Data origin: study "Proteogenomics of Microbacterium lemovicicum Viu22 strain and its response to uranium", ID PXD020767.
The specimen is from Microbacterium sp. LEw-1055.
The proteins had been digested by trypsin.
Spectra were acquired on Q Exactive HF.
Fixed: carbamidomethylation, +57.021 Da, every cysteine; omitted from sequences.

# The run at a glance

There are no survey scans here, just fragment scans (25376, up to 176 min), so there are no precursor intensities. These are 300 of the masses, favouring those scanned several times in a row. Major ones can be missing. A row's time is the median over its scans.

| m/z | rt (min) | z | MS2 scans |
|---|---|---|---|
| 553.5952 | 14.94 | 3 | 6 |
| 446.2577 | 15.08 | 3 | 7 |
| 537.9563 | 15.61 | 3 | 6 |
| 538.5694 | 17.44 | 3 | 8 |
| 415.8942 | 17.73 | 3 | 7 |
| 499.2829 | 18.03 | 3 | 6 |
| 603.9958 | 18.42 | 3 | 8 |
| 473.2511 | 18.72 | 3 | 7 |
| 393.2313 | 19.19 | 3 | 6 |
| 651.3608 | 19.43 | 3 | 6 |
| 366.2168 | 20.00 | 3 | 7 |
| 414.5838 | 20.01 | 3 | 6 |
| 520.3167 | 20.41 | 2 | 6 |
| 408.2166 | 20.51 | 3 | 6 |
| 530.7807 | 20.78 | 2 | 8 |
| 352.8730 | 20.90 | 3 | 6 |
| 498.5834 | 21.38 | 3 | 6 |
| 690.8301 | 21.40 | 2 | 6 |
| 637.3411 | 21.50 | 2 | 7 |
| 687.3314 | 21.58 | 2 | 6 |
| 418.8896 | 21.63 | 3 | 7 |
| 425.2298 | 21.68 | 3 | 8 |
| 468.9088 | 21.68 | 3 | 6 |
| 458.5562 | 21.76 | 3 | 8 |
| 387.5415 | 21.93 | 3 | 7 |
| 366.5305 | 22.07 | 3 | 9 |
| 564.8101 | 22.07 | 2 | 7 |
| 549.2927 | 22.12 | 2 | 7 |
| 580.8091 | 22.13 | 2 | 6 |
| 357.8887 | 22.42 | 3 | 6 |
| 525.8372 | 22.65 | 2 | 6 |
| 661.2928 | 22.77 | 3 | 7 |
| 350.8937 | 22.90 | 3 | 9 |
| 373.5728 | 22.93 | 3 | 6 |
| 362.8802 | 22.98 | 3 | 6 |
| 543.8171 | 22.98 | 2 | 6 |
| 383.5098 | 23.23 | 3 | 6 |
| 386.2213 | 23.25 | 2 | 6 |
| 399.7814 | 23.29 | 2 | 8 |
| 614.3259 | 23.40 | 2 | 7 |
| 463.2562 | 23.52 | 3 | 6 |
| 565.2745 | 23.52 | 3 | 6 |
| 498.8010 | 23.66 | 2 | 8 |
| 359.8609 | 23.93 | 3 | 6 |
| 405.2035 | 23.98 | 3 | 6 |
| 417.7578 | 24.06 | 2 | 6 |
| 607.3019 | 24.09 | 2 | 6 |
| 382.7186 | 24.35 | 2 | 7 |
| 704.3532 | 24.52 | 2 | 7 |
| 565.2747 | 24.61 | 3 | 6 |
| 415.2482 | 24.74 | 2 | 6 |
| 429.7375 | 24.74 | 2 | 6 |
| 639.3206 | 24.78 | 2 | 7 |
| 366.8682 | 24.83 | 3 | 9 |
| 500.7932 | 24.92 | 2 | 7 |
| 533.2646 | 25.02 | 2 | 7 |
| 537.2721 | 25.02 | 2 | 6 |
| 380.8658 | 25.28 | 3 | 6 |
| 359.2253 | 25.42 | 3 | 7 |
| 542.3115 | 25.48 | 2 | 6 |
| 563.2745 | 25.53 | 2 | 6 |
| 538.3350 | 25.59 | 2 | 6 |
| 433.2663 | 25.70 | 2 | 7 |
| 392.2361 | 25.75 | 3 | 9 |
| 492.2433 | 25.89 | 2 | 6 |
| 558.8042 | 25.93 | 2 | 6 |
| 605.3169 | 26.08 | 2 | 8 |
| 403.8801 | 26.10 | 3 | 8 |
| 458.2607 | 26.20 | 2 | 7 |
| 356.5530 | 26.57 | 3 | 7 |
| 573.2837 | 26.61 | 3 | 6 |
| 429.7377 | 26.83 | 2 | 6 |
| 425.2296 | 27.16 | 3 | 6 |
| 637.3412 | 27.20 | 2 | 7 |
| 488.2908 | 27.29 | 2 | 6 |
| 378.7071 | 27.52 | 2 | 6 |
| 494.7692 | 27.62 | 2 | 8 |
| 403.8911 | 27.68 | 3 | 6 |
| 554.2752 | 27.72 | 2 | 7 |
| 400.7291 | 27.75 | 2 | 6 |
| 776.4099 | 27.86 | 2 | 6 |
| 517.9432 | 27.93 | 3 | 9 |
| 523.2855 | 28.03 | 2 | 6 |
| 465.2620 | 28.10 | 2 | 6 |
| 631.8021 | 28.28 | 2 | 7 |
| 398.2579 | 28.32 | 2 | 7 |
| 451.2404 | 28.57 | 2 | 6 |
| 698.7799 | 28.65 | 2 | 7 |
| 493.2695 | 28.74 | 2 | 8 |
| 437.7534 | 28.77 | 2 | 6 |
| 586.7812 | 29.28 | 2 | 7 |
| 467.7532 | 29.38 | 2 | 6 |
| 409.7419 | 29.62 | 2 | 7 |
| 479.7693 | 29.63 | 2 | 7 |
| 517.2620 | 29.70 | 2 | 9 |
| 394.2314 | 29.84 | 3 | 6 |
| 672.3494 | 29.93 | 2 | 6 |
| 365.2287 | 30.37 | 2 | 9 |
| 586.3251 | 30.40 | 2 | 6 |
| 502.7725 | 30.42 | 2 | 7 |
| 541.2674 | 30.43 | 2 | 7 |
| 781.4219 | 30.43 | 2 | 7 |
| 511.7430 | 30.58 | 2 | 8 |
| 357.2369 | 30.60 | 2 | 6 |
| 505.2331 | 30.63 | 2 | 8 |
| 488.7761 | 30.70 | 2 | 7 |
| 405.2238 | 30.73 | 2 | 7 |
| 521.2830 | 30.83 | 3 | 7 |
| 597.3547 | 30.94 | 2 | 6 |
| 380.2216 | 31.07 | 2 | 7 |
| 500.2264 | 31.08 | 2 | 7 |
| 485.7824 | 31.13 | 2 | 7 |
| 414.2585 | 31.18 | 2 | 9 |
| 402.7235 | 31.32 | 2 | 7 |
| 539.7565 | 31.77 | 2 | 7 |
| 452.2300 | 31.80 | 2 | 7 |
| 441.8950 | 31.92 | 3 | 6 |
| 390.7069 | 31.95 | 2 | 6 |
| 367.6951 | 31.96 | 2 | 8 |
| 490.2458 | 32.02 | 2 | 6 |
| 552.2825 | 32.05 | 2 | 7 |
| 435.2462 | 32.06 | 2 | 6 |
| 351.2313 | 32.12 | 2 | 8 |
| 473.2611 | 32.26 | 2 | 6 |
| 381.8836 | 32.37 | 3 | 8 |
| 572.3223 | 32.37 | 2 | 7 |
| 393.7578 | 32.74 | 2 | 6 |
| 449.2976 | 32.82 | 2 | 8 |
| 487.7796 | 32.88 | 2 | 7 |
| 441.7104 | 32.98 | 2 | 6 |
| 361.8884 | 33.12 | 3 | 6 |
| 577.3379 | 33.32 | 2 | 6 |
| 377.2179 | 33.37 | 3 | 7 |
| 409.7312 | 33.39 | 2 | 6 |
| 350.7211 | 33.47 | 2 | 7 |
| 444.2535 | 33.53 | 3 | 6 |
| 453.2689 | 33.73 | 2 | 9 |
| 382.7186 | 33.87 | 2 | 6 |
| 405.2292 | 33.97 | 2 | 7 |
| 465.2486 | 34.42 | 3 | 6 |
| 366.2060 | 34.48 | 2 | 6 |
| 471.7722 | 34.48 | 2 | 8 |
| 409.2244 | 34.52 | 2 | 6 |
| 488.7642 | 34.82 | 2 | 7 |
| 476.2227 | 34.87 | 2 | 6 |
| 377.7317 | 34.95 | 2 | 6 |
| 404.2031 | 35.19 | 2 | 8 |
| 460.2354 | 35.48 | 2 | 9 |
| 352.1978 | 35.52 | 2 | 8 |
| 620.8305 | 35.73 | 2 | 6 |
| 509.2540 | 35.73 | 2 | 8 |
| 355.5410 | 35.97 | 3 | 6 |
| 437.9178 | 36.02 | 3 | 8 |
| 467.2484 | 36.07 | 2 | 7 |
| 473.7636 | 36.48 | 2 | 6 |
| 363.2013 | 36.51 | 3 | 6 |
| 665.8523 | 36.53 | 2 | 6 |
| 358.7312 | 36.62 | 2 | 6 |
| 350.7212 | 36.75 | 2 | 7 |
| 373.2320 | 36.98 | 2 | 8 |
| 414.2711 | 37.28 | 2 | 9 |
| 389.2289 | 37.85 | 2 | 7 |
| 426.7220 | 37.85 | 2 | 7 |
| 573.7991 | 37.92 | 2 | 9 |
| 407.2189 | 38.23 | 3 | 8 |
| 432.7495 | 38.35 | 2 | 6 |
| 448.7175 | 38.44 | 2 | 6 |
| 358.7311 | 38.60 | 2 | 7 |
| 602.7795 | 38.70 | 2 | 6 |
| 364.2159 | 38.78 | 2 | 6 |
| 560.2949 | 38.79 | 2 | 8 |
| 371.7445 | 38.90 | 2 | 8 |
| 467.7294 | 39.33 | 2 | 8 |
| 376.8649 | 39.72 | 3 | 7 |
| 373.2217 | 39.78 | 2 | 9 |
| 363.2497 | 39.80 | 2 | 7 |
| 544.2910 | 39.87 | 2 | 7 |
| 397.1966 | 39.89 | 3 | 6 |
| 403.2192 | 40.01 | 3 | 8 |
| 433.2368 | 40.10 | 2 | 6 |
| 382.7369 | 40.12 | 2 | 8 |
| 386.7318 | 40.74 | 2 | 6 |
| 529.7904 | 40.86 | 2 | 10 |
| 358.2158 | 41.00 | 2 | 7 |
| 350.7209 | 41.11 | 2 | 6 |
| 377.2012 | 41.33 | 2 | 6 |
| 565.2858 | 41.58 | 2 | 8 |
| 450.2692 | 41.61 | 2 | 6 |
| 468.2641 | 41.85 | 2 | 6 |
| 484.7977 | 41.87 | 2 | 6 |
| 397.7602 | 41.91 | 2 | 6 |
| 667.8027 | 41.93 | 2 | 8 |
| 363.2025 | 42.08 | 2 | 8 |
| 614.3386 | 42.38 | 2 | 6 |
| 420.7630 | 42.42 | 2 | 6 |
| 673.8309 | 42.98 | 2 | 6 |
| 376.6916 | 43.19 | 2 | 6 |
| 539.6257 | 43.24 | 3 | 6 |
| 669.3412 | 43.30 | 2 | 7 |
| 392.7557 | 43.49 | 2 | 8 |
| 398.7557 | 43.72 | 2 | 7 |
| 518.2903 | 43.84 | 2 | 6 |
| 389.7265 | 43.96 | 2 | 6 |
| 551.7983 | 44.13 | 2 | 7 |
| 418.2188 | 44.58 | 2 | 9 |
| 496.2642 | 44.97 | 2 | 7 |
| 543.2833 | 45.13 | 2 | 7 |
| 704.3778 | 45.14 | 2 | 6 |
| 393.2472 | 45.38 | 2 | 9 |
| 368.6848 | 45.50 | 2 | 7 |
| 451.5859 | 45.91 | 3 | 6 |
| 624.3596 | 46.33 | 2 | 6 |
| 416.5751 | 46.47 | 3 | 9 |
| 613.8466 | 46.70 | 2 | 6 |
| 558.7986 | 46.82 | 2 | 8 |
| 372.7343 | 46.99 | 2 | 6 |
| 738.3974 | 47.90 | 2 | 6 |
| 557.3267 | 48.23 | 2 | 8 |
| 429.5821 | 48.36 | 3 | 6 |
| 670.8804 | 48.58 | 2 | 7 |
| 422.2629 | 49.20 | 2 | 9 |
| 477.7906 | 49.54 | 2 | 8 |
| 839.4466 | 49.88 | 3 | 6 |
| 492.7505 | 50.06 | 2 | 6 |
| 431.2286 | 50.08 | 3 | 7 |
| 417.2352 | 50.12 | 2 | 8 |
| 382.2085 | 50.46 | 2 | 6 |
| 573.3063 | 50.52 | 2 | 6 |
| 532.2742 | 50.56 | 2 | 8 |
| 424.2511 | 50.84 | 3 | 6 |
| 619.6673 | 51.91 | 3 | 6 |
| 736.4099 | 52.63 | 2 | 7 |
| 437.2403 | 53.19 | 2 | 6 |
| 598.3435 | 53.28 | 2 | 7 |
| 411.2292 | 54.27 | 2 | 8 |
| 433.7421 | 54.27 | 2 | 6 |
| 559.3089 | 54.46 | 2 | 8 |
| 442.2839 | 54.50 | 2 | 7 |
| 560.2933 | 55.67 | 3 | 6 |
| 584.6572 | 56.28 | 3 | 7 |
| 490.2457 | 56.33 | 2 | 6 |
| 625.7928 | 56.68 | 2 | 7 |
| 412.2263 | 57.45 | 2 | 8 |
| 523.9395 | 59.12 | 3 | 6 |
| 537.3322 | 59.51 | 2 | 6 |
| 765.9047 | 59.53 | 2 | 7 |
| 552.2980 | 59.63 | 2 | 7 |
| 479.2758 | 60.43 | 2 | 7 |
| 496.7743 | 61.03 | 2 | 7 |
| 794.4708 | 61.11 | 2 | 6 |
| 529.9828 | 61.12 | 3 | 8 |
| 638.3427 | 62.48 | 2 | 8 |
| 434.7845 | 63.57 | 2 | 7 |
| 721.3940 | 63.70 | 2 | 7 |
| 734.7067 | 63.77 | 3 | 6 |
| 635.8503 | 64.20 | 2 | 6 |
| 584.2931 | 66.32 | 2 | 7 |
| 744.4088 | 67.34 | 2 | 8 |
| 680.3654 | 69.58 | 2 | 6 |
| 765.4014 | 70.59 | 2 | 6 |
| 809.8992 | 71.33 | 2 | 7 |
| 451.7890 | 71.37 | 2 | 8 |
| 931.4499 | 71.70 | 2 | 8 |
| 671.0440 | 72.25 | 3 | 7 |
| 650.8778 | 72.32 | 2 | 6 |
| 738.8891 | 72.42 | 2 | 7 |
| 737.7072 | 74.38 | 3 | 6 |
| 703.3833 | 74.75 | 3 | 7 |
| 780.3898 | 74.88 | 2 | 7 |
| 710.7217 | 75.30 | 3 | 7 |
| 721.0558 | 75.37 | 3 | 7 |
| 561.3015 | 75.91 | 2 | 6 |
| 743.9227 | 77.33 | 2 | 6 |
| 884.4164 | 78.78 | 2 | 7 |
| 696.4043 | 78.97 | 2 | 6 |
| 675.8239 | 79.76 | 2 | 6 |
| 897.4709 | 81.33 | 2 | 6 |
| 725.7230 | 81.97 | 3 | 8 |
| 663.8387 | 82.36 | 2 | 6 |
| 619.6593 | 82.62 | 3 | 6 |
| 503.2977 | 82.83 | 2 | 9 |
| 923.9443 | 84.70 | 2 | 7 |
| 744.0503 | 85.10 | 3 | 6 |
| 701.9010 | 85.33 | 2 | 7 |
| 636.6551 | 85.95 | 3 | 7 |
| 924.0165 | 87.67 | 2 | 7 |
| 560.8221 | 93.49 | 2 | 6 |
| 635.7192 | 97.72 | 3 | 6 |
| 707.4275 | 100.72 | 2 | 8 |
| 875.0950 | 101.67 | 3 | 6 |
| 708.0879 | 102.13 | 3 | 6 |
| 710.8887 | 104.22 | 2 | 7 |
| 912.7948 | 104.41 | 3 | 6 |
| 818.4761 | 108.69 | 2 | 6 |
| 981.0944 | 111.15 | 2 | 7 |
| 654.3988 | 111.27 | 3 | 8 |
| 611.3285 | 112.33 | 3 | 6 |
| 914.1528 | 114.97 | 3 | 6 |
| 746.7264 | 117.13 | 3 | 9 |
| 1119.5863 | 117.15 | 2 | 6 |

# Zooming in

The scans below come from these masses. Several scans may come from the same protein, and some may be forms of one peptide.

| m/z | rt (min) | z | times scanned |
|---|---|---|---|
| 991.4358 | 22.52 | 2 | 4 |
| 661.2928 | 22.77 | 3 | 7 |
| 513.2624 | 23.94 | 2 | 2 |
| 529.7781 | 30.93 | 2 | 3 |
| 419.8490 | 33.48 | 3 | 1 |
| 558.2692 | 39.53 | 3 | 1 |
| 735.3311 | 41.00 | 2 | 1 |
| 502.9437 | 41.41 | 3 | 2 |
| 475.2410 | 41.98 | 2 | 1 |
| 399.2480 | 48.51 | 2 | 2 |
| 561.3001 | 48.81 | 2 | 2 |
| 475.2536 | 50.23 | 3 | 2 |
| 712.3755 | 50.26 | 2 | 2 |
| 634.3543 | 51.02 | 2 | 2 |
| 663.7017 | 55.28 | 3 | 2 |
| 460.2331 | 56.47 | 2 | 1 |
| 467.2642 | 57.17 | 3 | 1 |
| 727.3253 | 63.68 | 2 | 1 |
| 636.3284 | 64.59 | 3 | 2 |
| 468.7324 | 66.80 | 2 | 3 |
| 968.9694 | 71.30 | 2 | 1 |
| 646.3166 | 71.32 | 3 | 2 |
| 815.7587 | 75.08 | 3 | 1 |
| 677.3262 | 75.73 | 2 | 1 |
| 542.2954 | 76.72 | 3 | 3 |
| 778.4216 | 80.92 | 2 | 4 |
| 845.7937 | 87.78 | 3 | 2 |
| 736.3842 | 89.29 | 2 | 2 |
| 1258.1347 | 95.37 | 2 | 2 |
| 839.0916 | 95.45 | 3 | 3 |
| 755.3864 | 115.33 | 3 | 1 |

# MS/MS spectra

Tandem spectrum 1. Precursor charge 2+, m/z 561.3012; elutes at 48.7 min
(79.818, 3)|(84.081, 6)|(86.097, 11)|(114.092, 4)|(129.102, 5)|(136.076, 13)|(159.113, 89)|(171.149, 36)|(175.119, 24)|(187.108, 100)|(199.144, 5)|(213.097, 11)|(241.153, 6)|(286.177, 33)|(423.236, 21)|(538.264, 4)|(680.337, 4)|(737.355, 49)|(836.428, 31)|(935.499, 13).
Best candidate: SVVVGAADTFR
Confidence: confident
Other candidates: none close
Source protein: Signal recognition particle receptor FtsY (ftsY, A0A147F701, Microbacterium testaceum)
Annotated peaks:
| m/z | ion |
|---|---|
| 187.108 | b2 |
| 159.113 | a2 |
| 737.355 | y7 |
| 171.149 | internal-VV-CO |
| 286.177 | b3 |
| 836.428 | y8 |
| 175.119 | y1 |
| 423.236 | y3 |
| 935.499 | y9 |
| 199.144 | internal-VV |
| 680.337 | y6 |
| 538.264 | y4 |

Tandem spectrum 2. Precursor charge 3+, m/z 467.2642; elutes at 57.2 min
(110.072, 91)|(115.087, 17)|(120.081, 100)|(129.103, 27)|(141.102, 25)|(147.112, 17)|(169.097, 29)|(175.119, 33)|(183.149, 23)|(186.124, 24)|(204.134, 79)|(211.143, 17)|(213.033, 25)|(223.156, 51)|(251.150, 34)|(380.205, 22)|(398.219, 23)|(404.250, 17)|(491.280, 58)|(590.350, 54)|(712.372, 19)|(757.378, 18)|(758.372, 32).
Best candidate: no peptide assigned

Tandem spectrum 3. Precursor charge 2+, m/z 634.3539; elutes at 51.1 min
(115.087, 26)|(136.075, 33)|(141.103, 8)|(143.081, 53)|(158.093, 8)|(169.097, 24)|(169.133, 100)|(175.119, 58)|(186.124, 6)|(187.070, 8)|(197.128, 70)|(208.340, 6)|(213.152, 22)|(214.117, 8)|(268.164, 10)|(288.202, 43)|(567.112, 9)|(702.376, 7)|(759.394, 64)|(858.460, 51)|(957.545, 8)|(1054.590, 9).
Best candidate: AAAPVVGEVVAER
Confidence: confident
Other candidates: none close
Annotated peaks:
| m/z | ion |
|---|---|
| 169.133 | internal-PV-CO |
| 197.128 | internal-PV |
| 759.394 | y7 |
| 175.119 | y1 |
| 143.081 | b2 |
| 858.460 | y8 |
| 115.087 | a2 |
| 169.097 | internal-AP |
| 268.164 | internal-APV |
| 1054.590 | y10 |
| 957.545 | y9 |
| 214.117 | b3 |
| 187.070 | internal-GE |
| 158.093 | y1-NH3 |
| 141.103 | internal-AP-CO |
| 702.376 | y6 |
| 186.124 | a3 |

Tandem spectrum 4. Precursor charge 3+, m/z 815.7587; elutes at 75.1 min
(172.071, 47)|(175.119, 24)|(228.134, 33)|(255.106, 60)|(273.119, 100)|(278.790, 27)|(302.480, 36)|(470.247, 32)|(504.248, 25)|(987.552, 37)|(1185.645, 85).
Best candidate: GNTINLEFVSANPTGPLHIGHTR
Confidence: probable
Other candidates: none close
Source protein: Arginine--tRNA ligase (argS, A0A4Y3QI05, Microbacterium testaceum)
Annotated peaks:
| m/z | ion |
|---|---|
| 273.119 | b3 |
| 1185.645 | y11 |
| 255.106 | b3-H2O |
| 172.071 | b2 |
| 987.552 | y9 |
| 228.134 | internal-IN |
| 470.247 | y4 |
| 175.119 | y1 |

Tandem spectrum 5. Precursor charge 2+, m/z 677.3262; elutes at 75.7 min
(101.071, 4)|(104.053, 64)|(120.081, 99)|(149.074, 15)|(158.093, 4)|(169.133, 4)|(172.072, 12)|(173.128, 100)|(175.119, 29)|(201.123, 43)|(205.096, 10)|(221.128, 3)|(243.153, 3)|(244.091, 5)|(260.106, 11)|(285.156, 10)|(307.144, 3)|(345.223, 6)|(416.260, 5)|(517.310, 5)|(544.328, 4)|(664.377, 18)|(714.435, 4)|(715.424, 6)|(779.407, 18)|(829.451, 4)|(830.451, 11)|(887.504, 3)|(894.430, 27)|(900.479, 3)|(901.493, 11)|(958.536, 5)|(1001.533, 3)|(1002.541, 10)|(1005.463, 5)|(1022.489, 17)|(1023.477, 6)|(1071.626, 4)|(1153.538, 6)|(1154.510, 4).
Best candidate: SLMQDDFTAGLR
Confidence: confident
Other candidates: none close
Annotated peaks:
| m/z | ion |
|---|---|
| 173.128 | a2 |
| 120.081 | imm. F |
| 104.053 | imm. M |
| 201.123 | b2 |
| 175.119 | y1 |
| 894.430 | y8 |
| 664.377 | y6 |
| 779.407 | y7 |
| 1022.489 | y9 |
| 260.106 | internal-MQ |
| 345.223 | y3 |
| 1153.538 | y10 |
| 416.260 | y4 |
| 517.310 | y5 |
| 1005.463 | y9-NH3 |
| 244.091 | internal-QD |
| 101.071 | imm. Q |
| 158.093 | y1-NH3 |

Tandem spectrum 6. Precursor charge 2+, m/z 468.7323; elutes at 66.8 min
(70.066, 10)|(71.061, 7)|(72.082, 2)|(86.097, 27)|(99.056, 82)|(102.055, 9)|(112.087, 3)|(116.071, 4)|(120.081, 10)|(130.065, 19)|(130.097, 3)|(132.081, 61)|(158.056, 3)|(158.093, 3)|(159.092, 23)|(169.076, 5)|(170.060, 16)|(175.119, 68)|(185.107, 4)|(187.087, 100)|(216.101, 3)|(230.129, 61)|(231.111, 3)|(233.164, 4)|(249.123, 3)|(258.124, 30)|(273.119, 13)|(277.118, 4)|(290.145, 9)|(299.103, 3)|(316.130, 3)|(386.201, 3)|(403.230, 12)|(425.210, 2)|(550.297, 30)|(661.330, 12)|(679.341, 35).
Best candidate: AWEFIDR
Confidence: confident
Other candidates: none close
Annotated peaks:
| m/z | ion |
|---|---|
| 175.119 | y1 |
| 230.129 | a2 |
| 679.341 | y5 |
| 258.124 | b2 |
| 550.297 | y4 |
| 86.097 | imm. L/I |
| 159.092 | imm. W |
| 273.119 | y2-NH3 |
| 661.330 | y5-H2O |
| 403.230 | y3 |
| 120.081 | imm. F |
| 290.145 | y2 |
| 102.055 | imm. E |
| 277.118 | internal-EF |
| 112.087 | imm. R-NH3 |
| 249.123 | internal-EF-CO |
| 386.201 | y3-NH3 |
| 158.093 | y1-NH3 |
| 316.130 | internal-WE |

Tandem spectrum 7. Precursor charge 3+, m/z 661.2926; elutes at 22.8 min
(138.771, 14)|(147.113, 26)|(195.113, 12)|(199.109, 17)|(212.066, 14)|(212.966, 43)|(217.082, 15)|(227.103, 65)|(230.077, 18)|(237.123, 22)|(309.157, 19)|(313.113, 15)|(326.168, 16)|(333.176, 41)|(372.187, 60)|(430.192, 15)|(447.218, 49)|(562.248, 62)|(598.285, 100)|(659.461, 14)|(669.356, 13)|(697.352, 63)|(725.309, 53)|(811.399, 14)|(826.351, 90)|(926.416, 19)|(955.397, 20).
Best candidate: KGGEPEVNDTETYDNGEK
Confidence: confident
Other candidates: none close
Annotated peaks:
| m/z | ion |
|---|---|
| 598.285 | b6 |
| 826.351 | y7 |
| 227.103 | internal-EP |
| 697.352 | b7 |
| 562.248 | y5 |
| 372.187 | b4 |
| 725.309 | y6 |
| 447.218 | y4 |
| 333.176 | y3 |
| 147.113 | y1 |
| 955.397 | y8 |
| 926.416 | b9 |
| 230.077 | internal-ND |
| 199.109 | internal-EP-CO |
| 326.168 | internal-PEV |
| 217.082 | internal-DT |
| 430.192 | y4-NH3 |
| 811.399 | b8 |
| 669.356 | a7 |

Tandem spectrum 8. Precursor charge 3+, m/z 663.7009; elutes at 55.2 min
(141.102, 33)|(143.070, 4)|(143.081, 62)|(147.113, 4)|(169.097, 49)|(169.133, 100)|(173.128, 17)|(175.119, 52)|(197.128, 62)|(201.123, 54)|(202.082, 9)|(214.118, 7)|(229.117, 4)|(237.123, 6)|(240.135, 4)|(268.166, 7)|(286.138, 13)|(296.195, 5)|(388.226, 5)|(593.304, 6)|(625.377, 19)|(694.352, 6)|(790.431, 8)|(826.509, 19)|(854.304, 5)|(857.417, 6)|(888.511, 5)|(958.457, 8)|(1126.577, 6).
Compared with scan 3, the neutral mass is about 721.39 Da heavier. Shared peaks include that scan's b2, b3 and y1.
Best candidate: AAAPVVGEVVAERDVHLTR
Confidence: probable
Other candidates: none close
Annotated peaks:
| m/z | ion |
|---|---|
| 143.081 | b2 |
| 175.119 | y1 |
| 625.377 | y5 |
| 286.138 | internal-VGE |
| 790.431 | y14++ |
| 214.118 | b3 |
| 268.166 | internal-APV |
| 296.195 | internal-PVV |
| 240.135 | internal-AAP |
Looks chimeric with: SNPATYTGVFDR, charge 2, m/z 664.32; its peaks: b2 202.082, y5 593.304, y6 694.352, y7 857.417, y8 958.457

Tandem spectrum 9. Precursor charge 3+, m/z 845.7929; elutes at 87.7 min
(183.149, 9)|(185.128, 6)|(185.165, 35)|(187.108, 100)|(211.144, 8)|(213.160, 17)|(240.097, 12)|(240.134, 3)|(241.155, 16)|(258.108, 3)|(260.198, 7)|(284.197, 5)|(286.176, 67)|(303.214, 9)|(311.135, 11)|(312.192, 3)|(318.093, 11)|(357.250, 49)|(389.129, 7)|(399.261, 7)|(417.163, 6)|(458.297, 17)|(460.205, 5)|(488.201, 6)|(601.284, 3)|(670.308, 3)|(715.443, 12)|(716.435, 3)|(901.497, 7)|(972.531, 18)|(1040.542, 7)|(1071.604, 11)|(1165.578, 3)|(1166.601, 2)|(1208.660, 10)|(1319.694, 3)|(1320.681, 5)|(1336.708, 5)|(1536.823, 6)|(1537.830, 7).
Best candidate: SVVIASDDVLSIQHVAADGTVTPLK
Confidence: confident
Other candidates: none close
Annotated peaks:
| m/z | ion |
|---|---|
| 187.108 | b2 |
| 286.176 | b3 |
| 357.250 | y3 |
| 185.165 | internal-VI-CO |
| 972.531 | y10 |
| 458.297 | y4 |
| 213.160 | internal-VI |
| 715.443 | y7 |
| 318.093 | internal-SDD |
| 1071.604 | y11 |
| 1208.660 | y12 |
| 183.149 | internal-PL-CO |
| 211.144 | internal-PL |
| 1537.830 | y15 M+1 |
| 901.497 | y9 |
| 260.198 | y2 |
| 389.129 | internal-ASDD |
| 399.261 | b4 |
| 185.128 | internal-IA |
| 417.163 | internal-SDDV |
| 1536.823 | y15 |
| 1336.708 | y13 |
| 284.197 | internal-VIA |
| 1319.694 | y13-NH3 |
| 312.192 | internal-TPL |
| 258.108 | internal-AAD |

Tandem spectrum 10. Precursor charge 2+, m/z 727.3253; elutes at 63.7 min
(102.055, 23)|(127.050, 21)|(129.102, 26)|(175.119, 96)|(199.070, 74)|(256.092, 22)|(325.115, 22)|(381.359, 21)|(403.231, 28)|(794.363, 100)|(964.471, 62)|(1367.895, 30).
Best candidate: ESGSEGLFEDVER
Confidence: probable
Other candidates: none close
Annotated peaks:
| m/z | ion |
|---|---|
| 794.363 | y6 |
| 175.119 | y1 |
| 199.070 | b2-H2O |
| 964.471 | y8 |
| 403.231 | y3 |
| 102.055 | a1 |
| 256.092 | b3-H2O |

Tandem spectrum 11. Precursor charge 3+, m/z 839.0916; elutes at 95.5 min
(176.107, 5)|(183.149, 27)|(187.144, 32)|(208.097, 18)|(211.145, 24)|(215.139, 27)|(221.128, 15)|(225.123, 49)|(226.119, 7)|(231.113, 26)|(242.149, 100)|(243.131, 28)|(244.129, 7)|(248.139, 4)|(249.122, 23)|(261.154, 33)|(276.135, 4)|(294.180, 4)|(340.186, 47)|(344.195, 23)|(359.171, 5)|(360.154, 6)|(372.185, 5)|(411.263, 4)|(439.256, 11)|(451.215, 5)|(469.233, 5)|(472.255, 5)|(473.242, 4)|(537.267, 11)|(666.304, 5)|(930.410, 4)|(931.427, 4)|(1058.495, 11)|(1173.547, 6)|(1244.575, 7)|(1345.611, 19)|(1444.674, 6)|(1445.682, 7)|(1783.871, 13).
Best candidate: IQFTIEPLEVTADKTYEFENK
Confidence: confident
Other candidates: none close
Annotated peaks:
| m/z | ion |
|---|---|
| 242.149 | b2 |
| 225.123 | b2-NH3 |
| 340.186 | internal-IEP |
| 261.154 | y2 |
| 187.144 | internal-TI-CO |
| 243.131 | internal-IE |
| 183.149 | internal-PL-CO |
| 215.139 | internal-TI |
| 231.113 | internal-FT-H2O |
| 211.145 | internal-PL |
| 249.122 | internal-FT |
| 1345.611 | y11 |
| 221.128 | internal-FT-CO |
| 1783.871 | y15 |
| 537.267 | y4 |
| 1058.495 | y8 |
| 439.256 | internal-PLEV |
| 244.129 | y2-NH3 |
| 1244.575 | y10 |
| 1445.682 | y12 M+1 |
| 1173.547 | y9 |
| 1444.674 | y12 |
| 472.255 | b4-H2O |
| 372.185 | b3-NH3 |
| 666.304 | y5 |
| 248.139 | internal-QF-CO |
| 276.135 | internal-QF |
| 930.410 | y7 |
| 473.242 | b4-NH3 |

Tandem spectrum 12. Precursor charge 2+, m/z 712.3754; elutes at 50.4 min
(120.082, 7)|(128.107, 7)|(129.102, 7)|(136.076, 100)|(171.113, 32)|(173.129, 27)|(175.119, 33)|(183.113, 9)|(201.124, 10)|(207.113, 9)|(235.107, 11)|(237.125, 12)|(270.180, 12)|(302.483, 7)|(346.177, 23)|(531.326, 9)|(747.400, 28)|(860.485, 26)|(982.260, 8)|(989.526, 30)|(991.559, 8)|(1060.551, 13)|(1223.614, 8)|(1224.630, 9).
Best candidate: VTYAELTDEVKR
Confidence: confident
Other candidates: none close
Source protein: Acetyl-coenzyme A synthetase (acs, A0A2T7WPP7, Microbacterium testaceum)
Annotated peaks:
| m/z | ion |
|---|---|
| 136.076 | imm. Y |
| 175.119 | y1 |
| 989.526 | y8 |
| 747.400 | y6 |
| 173.129 | a2 |
| 860.485 | y7 |
| 346.177 | b3-H2O |
| 235.107 | internal-YA |
| 201.124 | b2 |
| 183.113 | b2-H2O |
| 207.113 | internal-YA-CO |
| 531.326 | y4 |
| 1223.614 | y10 |

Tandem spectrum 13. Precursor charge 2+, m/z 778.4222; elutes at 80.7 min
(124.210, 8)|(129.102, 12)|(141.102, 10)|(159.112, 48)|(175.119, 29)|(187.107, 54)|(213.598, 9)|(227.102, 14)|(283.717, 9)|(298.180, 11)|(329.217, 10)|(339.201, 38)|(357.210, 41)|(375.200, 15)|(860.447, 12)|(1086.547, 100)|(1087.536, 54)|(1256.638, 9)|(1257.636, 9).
Best candidate: SVIGLPEGTVLDAER
Confidence: confident
Other candidates: none close
Annotated peaks:
| m/z | ion |
|---|---|
| 1086.547 | y10 |
| 187.107 | b2 |
| 159.112 | a2 |
| 357.210 | b4 |
| 339.201 | b4-H2O |
| 175.119 | y1 |
| 375.200 | y3 |
| 227.102 | internal-PE |
| 860.447 | y8 |
| 329.217 | a4 |
| 1257.636 | y12 M+1 |
| 1256.638 | y12 |

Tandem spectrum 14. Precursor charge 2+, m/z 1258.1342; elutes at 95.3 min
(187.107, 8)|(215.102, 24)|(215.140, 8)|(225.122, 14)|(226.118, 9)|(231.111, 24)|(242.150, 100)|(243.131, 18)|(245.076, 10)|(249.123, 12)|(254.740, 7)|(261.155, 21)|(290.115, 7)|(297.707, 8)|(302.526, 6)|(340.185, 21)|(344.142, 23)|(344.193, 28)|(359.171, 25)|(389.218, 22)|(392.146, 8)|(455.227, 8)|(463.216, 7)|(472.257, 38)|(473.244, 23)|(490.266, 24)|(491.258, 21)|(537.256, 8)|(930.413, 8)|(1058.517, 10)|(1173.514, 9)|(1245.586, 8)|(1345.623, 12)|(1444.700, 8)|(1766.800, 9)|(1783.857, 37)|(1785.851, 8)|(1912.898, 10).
The same neutral mass as scan 11, in a different charge state and at about the same time. Shared peaks include scan 11's b2, y2, y4, y7, y8, y11, y12 and y15.
Best candidate: IQFTIEPLEVTADKTYEFENK
Confidence: confident
Other candidates: none close
Annotated peaks:
| m/z | ion |
|---|---|
| 242.150 | b2 |
| 472.257 | b4-H2O |
| 1783.857 | y15 |
| 231.111 | internal-FT-H2O |
| 490.266 | b4 |
| 473.244 | b4-NH3 |
| 389.218 | b3 |
| 340.185 | internal-IEP |
| 261.155 | y2 |
| 243.131 | internal-IE |
| 225.122 | b2-NH3 |
| 1345.623 | y11 |
| 249.123 | internal-FT |
| 1058.517 | y8 |
| 1912.898 | y16 |
| 930.413 | y7 |
| 537.256 | y4 |
| 215.140 | internal-TI |
| 1444.700 | y12 |

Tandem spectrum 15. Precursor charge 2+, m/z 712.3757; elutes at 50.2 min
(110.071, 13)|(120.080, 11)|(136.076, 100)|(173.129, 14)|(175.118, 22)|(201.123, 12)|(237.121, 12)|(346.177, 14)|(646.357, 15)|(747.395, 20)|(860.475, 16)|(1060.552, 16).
Same precursor as scan 12 and at about the same time. Shared peaks include that scan's b2, y1, y6 and y7.
Best candidate: VTYAELTDEVKR
Confidence: confident
Other candidates: none close
Source protein: Acetyl-coenzyme A synthetase (acs, A0A2T7WPP7, Microbacterium testaceum)
Annotated peaks:
| m/z | ion |
|---|---|
| 136.076 | imm. Y |
| 175.118 | y1 |
| 747.395 | y6 |
| 1060.552 | y9 |
| 860.475 | y7 |
| 646.357 | y5 |
| 173.129 | a2 |
| 346.177 | b3-H2O |
| 201.123 | b2 |

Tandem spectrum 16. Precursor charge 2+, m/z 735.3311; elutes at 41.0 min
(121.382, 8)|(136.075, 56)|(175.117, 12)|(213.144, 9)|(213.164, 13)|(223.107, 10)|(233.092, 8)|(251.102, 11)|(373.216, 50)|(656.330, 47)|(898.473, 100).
Best candidate: YSSYTPDPADPTR
Confidence: probable
Other candidates: none close
Annotated peaks:
| m/z | ion |
|---|---|
| 136.075 | imm. Y |
| 373.216 | y3 |
| 656.330 | y6 |
| 175.117 | y1 |
| 251.102 | b2 |
| 223.107 | a2 |
| 233.092 | b2-H2O |

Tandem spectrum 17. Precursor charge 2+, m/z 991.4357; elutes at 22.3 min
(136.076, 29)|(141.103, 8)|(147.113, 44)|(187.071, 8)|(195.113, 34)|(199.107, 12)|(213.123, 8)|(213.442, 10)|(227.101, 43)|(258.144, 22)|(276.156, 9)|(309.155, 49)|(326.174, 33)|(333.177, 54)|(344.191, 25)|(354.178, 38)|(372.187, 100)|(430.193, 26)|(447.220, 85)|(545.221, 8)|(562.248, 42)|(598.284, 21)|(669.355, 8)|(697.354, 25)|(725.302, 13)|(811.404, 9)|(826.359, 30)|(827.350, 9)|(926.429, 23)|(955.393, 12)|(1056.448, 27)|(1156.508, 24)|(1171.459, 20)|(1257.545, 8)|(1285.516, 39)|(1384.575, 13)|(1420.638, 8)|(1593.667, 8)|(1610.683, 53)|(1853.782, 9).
Same neutral mass as scan 7, at another charge. The peaks in common include scan 7's b9, y1, y3, y4, y5, y6, y7 and y8.
Best candidate: KGGEPEVNDTETYDNGEK
Confidence: confident
Other candidates: none close
Annotated peaks:
| m/z | ion |
|---|---|
| 372.187 | b4 |
| 447.220 | y4 |
| 333.177 | y3 |
| 1610.683 | y14 |
| 147.113 | y1 |
| 227.101 | internal-EP |
| 562.248 | y5 |
| 1285.516 | y11 |
| 354.178 | b4-H2O |
| 326.174 | internal-PEV |
| 826.359 | y7 |
| 136.076 | imm. Y |
| 1056.448 | y9 |
| 430.193 | y4-NH3 |
| 697.354 | b7 |
| 344.191 | a4 |
| 1156.508 | b11 |
| 926.429 | b9 |
| 258.144 | y2-H2O |
| 598.284 | b6 |
| 1171.459 | y10 |
| 1384.575 | y12 |
| 725.302 | y6 |
| 199.107 | internal-EP-CO |
| 955.393 | y8 |
| 1853.782 | y17 |
| 276.156 | y2 |
| 811.404 | b8 |
| 187.071 | internal-GE |
| 545.221 | y5-NH3 |
| 1420.638 | b13 |
| 669.355 | a7 |
| 1257.545 | b12 |
| 1593.667 | y14-NH3 |

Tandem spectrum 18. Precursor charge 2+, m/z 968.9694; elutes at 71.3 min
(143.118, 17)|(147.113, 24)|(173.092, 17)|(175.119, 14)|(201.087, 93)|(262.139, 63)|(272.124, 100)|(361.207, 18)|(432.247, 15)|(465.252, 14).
Best candidate: AEAVDGDKFCALDLAVDK
Confidence: probable
Other candidates: none close
Annotated peaks:
| m/z | ion |
|---|---|
| 272.124 | b3 |
| 201.087 | b2 |
| 262.139 | y2 |
| 147.113 | y1 |
| 361.207 | y3 |
| 173.092 | a2 |
| 432.247 | y4 |

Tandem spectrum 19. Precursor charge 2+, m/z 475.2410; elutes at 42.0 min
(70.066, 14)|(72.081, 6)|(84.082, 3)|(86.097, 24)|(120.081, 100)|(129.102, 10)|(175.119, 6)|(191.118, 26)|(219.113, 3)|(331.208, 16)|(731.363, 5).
Best candidate: FAGDLDGVR
Confidence: probable
Other candidates: none close
Annotated peaks:
| m/z | ion |
|---|---|
| 120.081 | imm. F |
| 191.118 | a2 |
| 86.097 | imm. L/I |
| 331.208 | y3 |
| 175.119 | y1 |
| 72.081 | imm. V |
| 731.363 | y7 |
| 219.113 | b2 |

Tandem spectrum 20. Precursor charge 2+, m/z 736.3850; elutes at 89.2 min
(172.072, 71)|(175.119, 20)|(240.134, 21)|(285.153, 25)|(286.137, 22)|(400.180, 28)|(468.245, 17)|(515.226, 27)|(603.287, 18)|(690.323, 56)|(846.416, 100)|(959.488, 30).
Best candidate: NGLDLLGVSAPERM
Confidence: confident
Other candidates: none close
Source protein: Arginine--tRNA ligase (argS, A0A4Y3QI05, Microbacterium testaceum)
Annotated peaks:
| m/z | ion |
|---|---|
| 846.416 | y8 |
| 172.072 | b2 |
| 690.323 | y6 |
| 959.488 | y9 |
| 400.180 | b4 |
| 515.226 | y4-NH3 |
| 285.153 | b3 |
| 286.137 | internal-GLD |
| 603.287 | y5 |

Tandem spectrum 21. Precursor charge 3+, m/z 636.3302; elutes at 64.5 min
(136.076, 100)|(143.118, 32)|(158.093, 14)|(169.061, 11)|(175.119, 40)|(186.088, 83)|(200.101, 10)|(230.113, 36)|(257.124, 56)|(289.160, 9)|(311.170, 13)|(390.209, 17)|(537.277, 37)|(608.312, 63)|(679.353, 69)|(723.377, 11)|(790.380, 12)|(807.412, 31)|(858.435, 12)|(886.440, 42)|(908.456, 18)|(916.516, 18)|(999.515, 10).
Best candidate: GILHTSGGYLTQAAFTNR
Confidence: confident
Other candidates: none close
Source protein: Acetyl-coenzyme A synthetase (acs, A0A2T7WPP7, Microbacterium testaceum)
Annotated peaks:
| m/z | ion |
|---|---|
| 136.076 | imm. Y |
| 679.353 | y6 |
| 608.312 | y5 |
| 886.440 | b9 |
| 175.119 | y1 |
| 537.277 | y4 |
| 230.113 | internal-TQ |
| 143.118 | a2 |
| 807.412 | y7 |
| 908.456 | y8 |
| 390.209 | y3 |
| 158.093 | y1-NH3 |
| 790.380 | y7-NH3 |
| 858.435 | b17-NH3++ |
| 723.377 | b8 |
| 200.101 | internal-QA |
| 999.515 | b10 |
| 289.160 | y2 |

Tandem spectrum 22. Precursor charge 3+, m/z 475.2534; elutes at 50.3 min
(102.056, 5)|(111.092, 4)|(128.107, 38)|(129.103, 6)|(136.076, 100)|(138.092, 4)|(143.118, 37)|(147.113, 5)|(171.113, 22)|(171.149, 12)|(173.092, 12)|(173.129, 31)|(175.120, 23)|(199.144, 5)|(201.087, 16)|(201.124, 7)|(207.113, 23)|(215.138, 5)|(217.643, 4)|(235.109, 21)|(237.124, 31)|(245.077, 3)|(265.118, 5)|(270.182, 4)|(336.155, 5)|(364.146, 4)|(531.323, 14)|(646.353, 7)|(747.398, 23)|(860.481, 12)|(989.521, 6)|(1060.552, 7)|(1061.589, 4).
The same neutral mass as scan 15, at another charge and at about the same time. The peaks in common include that scan's b2, y1, y5, y6, y7 and y9.
Best candidate: VTYAELTDEVKR
Confidence: confident
Other candidates: none close
Source protein: Acetyl-coenzyme A synthetase (acs, A0A2T7WPP7, Microbacterium testaceum)
Annotated peaks:
| m/z | ion |
|---|---|
| 136.076 | imm. Y |
| 173.129 | a2 |
| 237.124 | internal-TY-CO |
| 747.398 | y6 |
| 207.113 | internal-YA-CO |
| 175.120 | y1 |
| 235.109 | internal-YA |
| 201.087 | internal-AE |
| 531.323 | y4 |
| 173.092 | internal-AE-CO |
| 860.481 | y7 |
| 1060.552 | y9 |
| 646.353 | y5 |
| 201.124 | b2 |
| 989.521 | y8 |
| 215.138 | internal-LT |
| 265.118 | internal-TY |
| 336.155 | internal-TYA |
| 102.056 | imm. E |
| 364.146 | internal-YAE |
| 245.077 | internal-DE |

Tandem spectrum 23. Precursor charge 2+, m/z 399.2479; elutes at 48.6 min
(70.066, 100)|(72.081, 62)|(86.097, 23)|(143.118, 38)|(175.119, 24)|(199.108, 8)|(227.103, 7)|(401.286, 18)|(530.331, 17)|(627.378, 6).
Best candidate: AVPELLR
Confidence: confident
Other candidates: none close
Annotated peaks:
| m/z | ion |
|---|---|
| 70.066 | imm. P |
| 72.081 | imm. V |
| 143.118 | a2 |
| 175.119 | y1 |
| 86.097 | imm. L/I |
| 401.286 | y3 |
| 530.331 | y4 |
| 199.108 | internal-PE-CO |
| 227.103 | internal-PE |
| 627.378 | y5 |

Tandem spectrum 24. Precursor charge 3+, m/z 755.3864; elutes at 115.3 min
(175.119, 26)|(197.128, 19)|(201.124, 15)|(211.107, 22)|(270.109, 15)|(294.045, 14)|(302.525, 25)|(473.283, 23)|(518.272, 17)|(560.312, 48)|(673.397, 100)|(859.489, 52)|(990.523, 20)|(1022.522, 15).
Best candidate: EVGDTTTLADTAVMSVISAQVR
Confidence: probable
Other candidates: none close
Source protein: a variant or close relative of Acetyl-coenzyme A synthetase (acs, A0A2T7WPP7, Microbacterium testaceum)
Annotated peaks:
| m/z | ion |
|---|---|
| 673.397 | y6 |
| 859.489 | y8 |
| 560.312 | y5 |
| 175.119 | y1 |
| 473.283 | y4 |
| 211.107 | b2-H2O |
| 990.523 | y9 |
| 201.124 | a2 |

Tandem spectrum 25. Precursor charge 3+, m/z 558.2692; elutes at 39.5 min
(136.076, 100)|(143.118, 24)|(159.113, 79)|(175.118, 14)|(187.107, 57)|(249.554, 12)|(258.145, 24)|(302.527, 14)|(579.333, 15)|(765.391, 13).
Best candidate: SVAVYSDADADAPHVR
Confidence: probable
Other candidates: none close
Annotated peaks:
| m/z | ion |
|---|---|
| 136.076 | imm. Y |
| 159.113 | a2 |
| 187.107 | b2 |
| 258.145 | b3 |
| 579.333 | y5 |
| 175.118 | y1 |
| 765.391 | y7 |

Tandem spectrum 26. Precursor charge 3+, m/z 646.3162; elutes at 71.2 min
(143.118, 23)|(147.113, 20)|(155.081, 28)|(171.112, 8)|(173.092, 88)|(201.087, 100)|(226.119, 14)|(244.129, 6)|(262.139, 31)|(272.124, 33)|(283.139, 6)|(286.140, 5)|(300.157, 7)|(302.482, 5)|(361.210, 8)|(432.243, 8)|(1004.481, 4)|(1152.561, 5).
The same neutral mass as scan 18, at another charge and at about the same time. Shared peaks include scan 18's b2, b3, y1, y2, y3 and y4.
Best candidate: AEAVDGDKFCALDLAVDK
Confidence: probable
Other candidates: none close
Annotated peaks:
| m/z | ion |
|---|---|
| 201.087 | b2 |
| 173.092 | a2 |
| 272.124 | b3 |
| 262.139 | y2 |
| 143.118 | internal-AV-CO |
| 147.113 | y1 |
| 361.210 | y3 |
| 171.112 | internal-AV |
| 432.243 | y4 |
| 300.157 | internal-EAV |
| 244.129 | a3 |
| 286.140 | internal-AVD |

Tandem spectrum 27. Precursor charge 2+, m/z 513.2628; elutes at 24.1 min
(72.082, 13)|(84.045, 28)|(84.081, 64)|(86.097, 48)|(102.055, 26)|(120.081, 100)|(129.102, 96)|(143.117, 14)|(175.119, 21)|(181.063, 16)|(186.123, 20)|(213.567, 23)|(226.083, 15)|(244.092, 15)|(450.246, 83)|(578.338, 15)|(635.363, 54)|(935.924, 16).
Best candidate: ENFGKGFAR
Confidence: confident
Other candidates: none close
Source protein: Large ribosomal subunit protein bL25 (rplY, A0A2T7WIL0, Microbacterium testaceum)
Annotated peaks:
| m/z | ion |
|---|---|
| 120.081 | imm. F |
| 450.246 | y4 |
| 84.081 | imm. K-NH3 |
| 635.363 | y6 |
| 84.045 | imm. E-H2O |
| 102.055 | a1 |
| 175.119 | y1 |
| 186.123 | internal-GK |
| 578.338 | y5 |
| 226.083 | b2-H2O |
| 244.092 | b2 |

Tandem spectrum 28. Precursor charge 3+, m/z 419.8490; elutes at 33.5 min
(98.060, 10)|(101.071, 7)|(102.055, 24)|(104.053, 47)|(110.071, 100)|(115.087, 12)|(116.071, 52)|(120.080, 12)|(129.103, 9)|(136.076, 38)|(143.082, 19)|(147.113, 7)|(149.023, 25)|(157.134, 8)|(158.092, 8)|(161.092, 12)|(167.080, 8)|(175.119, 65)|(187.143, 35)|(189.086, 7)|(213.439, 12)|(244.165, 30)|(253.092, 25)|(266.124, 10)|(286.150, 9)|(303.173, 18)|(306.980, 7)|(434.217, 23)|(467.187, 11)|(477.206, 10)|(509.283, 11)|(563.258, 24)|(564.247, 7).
Best candidate: DVHDPMEMQR
Confidence: confident
Other candidates: none close
Annotated peaks:
| m/z | ion |
|---|---|
| 110.071 | imm. H |
| 175.119 | y1 |
| 104.053 | imm. M |
| 253.092 | internal-HD |
| 102.055 | imm. E |
| 563.258 | y4 |
| 434.217 | y3 |
| 303.173 | y2 |
| 467.187 | b4 |
| 286.150 | y2-NH3 |
| 158.092 | y1-NH3 |
| 101.071 | imm. Q |
| 564.247 | b5 |

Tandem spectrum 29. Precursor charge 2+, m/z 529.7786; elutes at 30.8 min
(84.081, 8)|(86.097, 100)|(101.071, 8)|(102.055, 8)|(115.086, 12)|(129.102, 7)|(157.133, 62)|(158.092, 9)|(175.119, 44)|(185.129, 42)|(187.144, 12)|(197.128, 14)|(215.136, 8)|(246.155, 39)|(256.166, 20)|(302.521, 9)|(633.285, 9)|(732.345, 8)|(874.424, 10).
Best candidate: ALAAVEEEAR
Confidence: confident
Other candidates: none close
Annotated peaks:
| m/z | ion |
|---|---|
| 86.097 | imm. L/I |
| 157.133 | a2 |
| 175.119 | y1 |
| 185.129 | b2 |
| 246.155 | y2 |
| 256.166 | b3 |
| 874.424 | y8 |
| 158.092 | y1-NH3 |
| 633.285 | y5 |
| 732.345 | y6 |
| 102.055 | imm. E |

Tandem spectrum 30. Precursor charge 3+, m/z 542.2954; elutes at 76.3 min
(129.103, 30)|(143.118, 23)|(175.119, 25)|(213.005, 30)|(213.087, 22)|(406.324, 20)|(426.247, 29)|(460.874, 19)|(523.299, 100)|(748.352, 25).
Best candidate: KLDFDEIQIPPGPR
Confidence: probable
Other candidates: none close
Annotated peaks:
| m/z | ion |
|---|---|
| 523.299 | y5 |
| 426.247 | y4 |
| 175.119 | y1 |
| 748.352 | b6 |

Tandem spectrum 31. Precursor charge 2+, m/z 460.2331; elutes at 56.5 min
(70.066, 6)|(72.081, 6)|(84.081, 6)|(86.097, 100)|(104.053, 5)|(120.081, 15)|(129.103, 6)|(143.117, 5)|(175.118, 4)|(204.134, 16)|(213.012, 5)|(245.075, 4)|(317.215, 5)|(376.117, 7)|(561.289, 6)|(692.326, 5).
Best candidate: GGLMDELGK
Confidence: confident
Other candidates: none close
Source protein: Signal recognition particle receptor FtsY (ftsY, A0A147F701, Microbacterium testaceum)
Annotated peaks:
| m/z | ion |
|---|---|
| 86.097 | imm. L/I |
| 204.134 | y2 |
| 376.117 | internal-MDE |
| 561.289 | y5 |
| 84.081 | imm. K-NH3 |
| 129.103 | y1-H2O |
| 692.326 | y6 |
| 104.053 | imm. M |
| 317.215 | y3 |
| 245.075 | internal-DE |

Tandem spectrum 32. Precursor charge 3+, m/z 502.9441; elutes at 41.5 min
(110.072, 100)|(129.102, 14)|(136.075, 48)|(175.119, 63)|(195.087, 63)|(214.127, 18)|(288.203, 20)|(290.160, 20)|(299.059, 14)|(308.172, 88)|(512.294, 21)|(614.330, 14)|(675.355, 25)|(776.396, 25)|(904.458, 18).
Best candidate: HGIPVVQTYSLHR
Confidence: confident
Other candidates: none close
Annotated peaks:
| m/z | ion |
|---|---|
| 110.072 | imm. H |
| 308.172 | b3 |
| 195.087 | b2 |
| 175.119 | y1 |
| 136.075 | imm. Y |
| 776.396 | y6 |
| 675.355 | y5 |
| 512.294 | y4 |
| 290.160 | b3-H2O |
| 904.458 | y7 |

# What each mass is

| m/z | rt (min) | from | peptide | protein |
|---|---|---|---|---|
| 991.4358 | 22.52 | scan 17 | KGGEPEVNDTETYDNGEK | - |
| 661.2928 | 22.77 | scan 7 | KGGEPEVNDTETYDNGEK | - |
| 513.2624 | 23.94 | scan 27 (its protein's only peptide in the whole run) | ENFGKGFAR | rplY (rests on one peptide) |
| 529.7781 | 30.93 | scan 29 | ALAAVEEEAR | - |
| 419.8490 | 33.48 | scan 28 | DVHDPMEMQR | - |
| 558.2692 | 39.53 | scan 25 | SVAVYSDADADAPHVR | - |
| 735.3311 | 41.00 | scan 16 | YSSYTPDPADPTR | - |
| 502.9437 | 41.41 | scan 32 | HGIPVVQTYSLHR | - |
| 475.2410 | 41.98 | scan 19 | FAGDLDGVR | - |
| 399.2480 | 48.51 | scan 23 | AVPELLR | - |
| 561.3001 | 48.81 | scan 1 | SVVVGAADTFR | ftsY |
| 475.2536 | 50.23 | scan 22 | VTYAELTDEVKR | acs |
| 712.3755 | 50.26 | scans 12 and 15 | VTYAELTDEVKR | acs |
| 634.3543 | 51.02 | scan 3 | AAAPVVGEVVAER | - |
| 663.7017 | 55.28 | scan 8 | AAAPVVGEVVAERDVHLTR | - |
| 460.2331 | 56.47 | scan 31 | GGLMDELGK | ftsY |
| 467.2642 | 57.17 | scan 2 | unassigned | - |
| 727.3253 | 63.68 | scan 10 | ESGSEGLFEDVER | - |
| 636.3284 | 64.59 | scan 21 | GILHTSGGYLTQAAFTNR | acs |
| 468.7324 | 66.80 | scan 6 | AWEFIDR | - |
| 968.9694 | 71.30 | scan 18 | AEAVDGDKFCALDLAVDK | - |
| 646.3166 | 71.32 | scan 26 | AEAVDGDKFCALDLAVDK | - |
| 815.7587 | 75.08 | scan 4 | GNTINLEFVSANPTGPLHIGHTR | argS |
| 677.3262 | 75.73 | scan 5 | SLMQDDFTAGLR | - |
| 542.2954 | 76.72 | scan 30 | KLDFDEIQIPPGPR | - |
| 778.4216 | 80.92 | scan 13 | SVIGLPEGTVLDAER | - |
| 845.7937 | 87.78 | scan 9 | SVVIASDDVLSIQHVAADGTVTPLK | - |
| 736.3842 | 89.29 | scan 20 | NGLDLLGVSAPERM | argS |
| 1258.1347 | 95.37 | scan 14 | IQFTIEPLEVTADKTYEFENK | - |
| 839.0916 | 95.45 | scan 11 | IQFTIEPLEVTADKTYEFENK | - |
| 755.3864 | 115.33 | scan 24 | EVGDTTTLADTAVMSVISAQVR | a variant or close relative of acs |

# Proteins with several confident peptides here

- Scans 1 and 31: 2 peptides of Signal recognition particle receptor FtsY (ftsY, A0A147F701, Microbacterium testaceum). These scans cover residues 120-130 and 189-197 of its 290 residues.
- Scans 4 and 20: 2 peptides of Arginine--tRNA ligase (argS, A0A4Y3QI05, Microbacterium testaceum). These scans cover residues 122-144 and 541-554 of its 554 residues.
- Scans 12, 15, 21, 22 and 24: 3 peptides of Acetyl-coenzyme A synthetase (acs, A0A2T7WPP7, Microbacterium testaceum) or of its close relatives.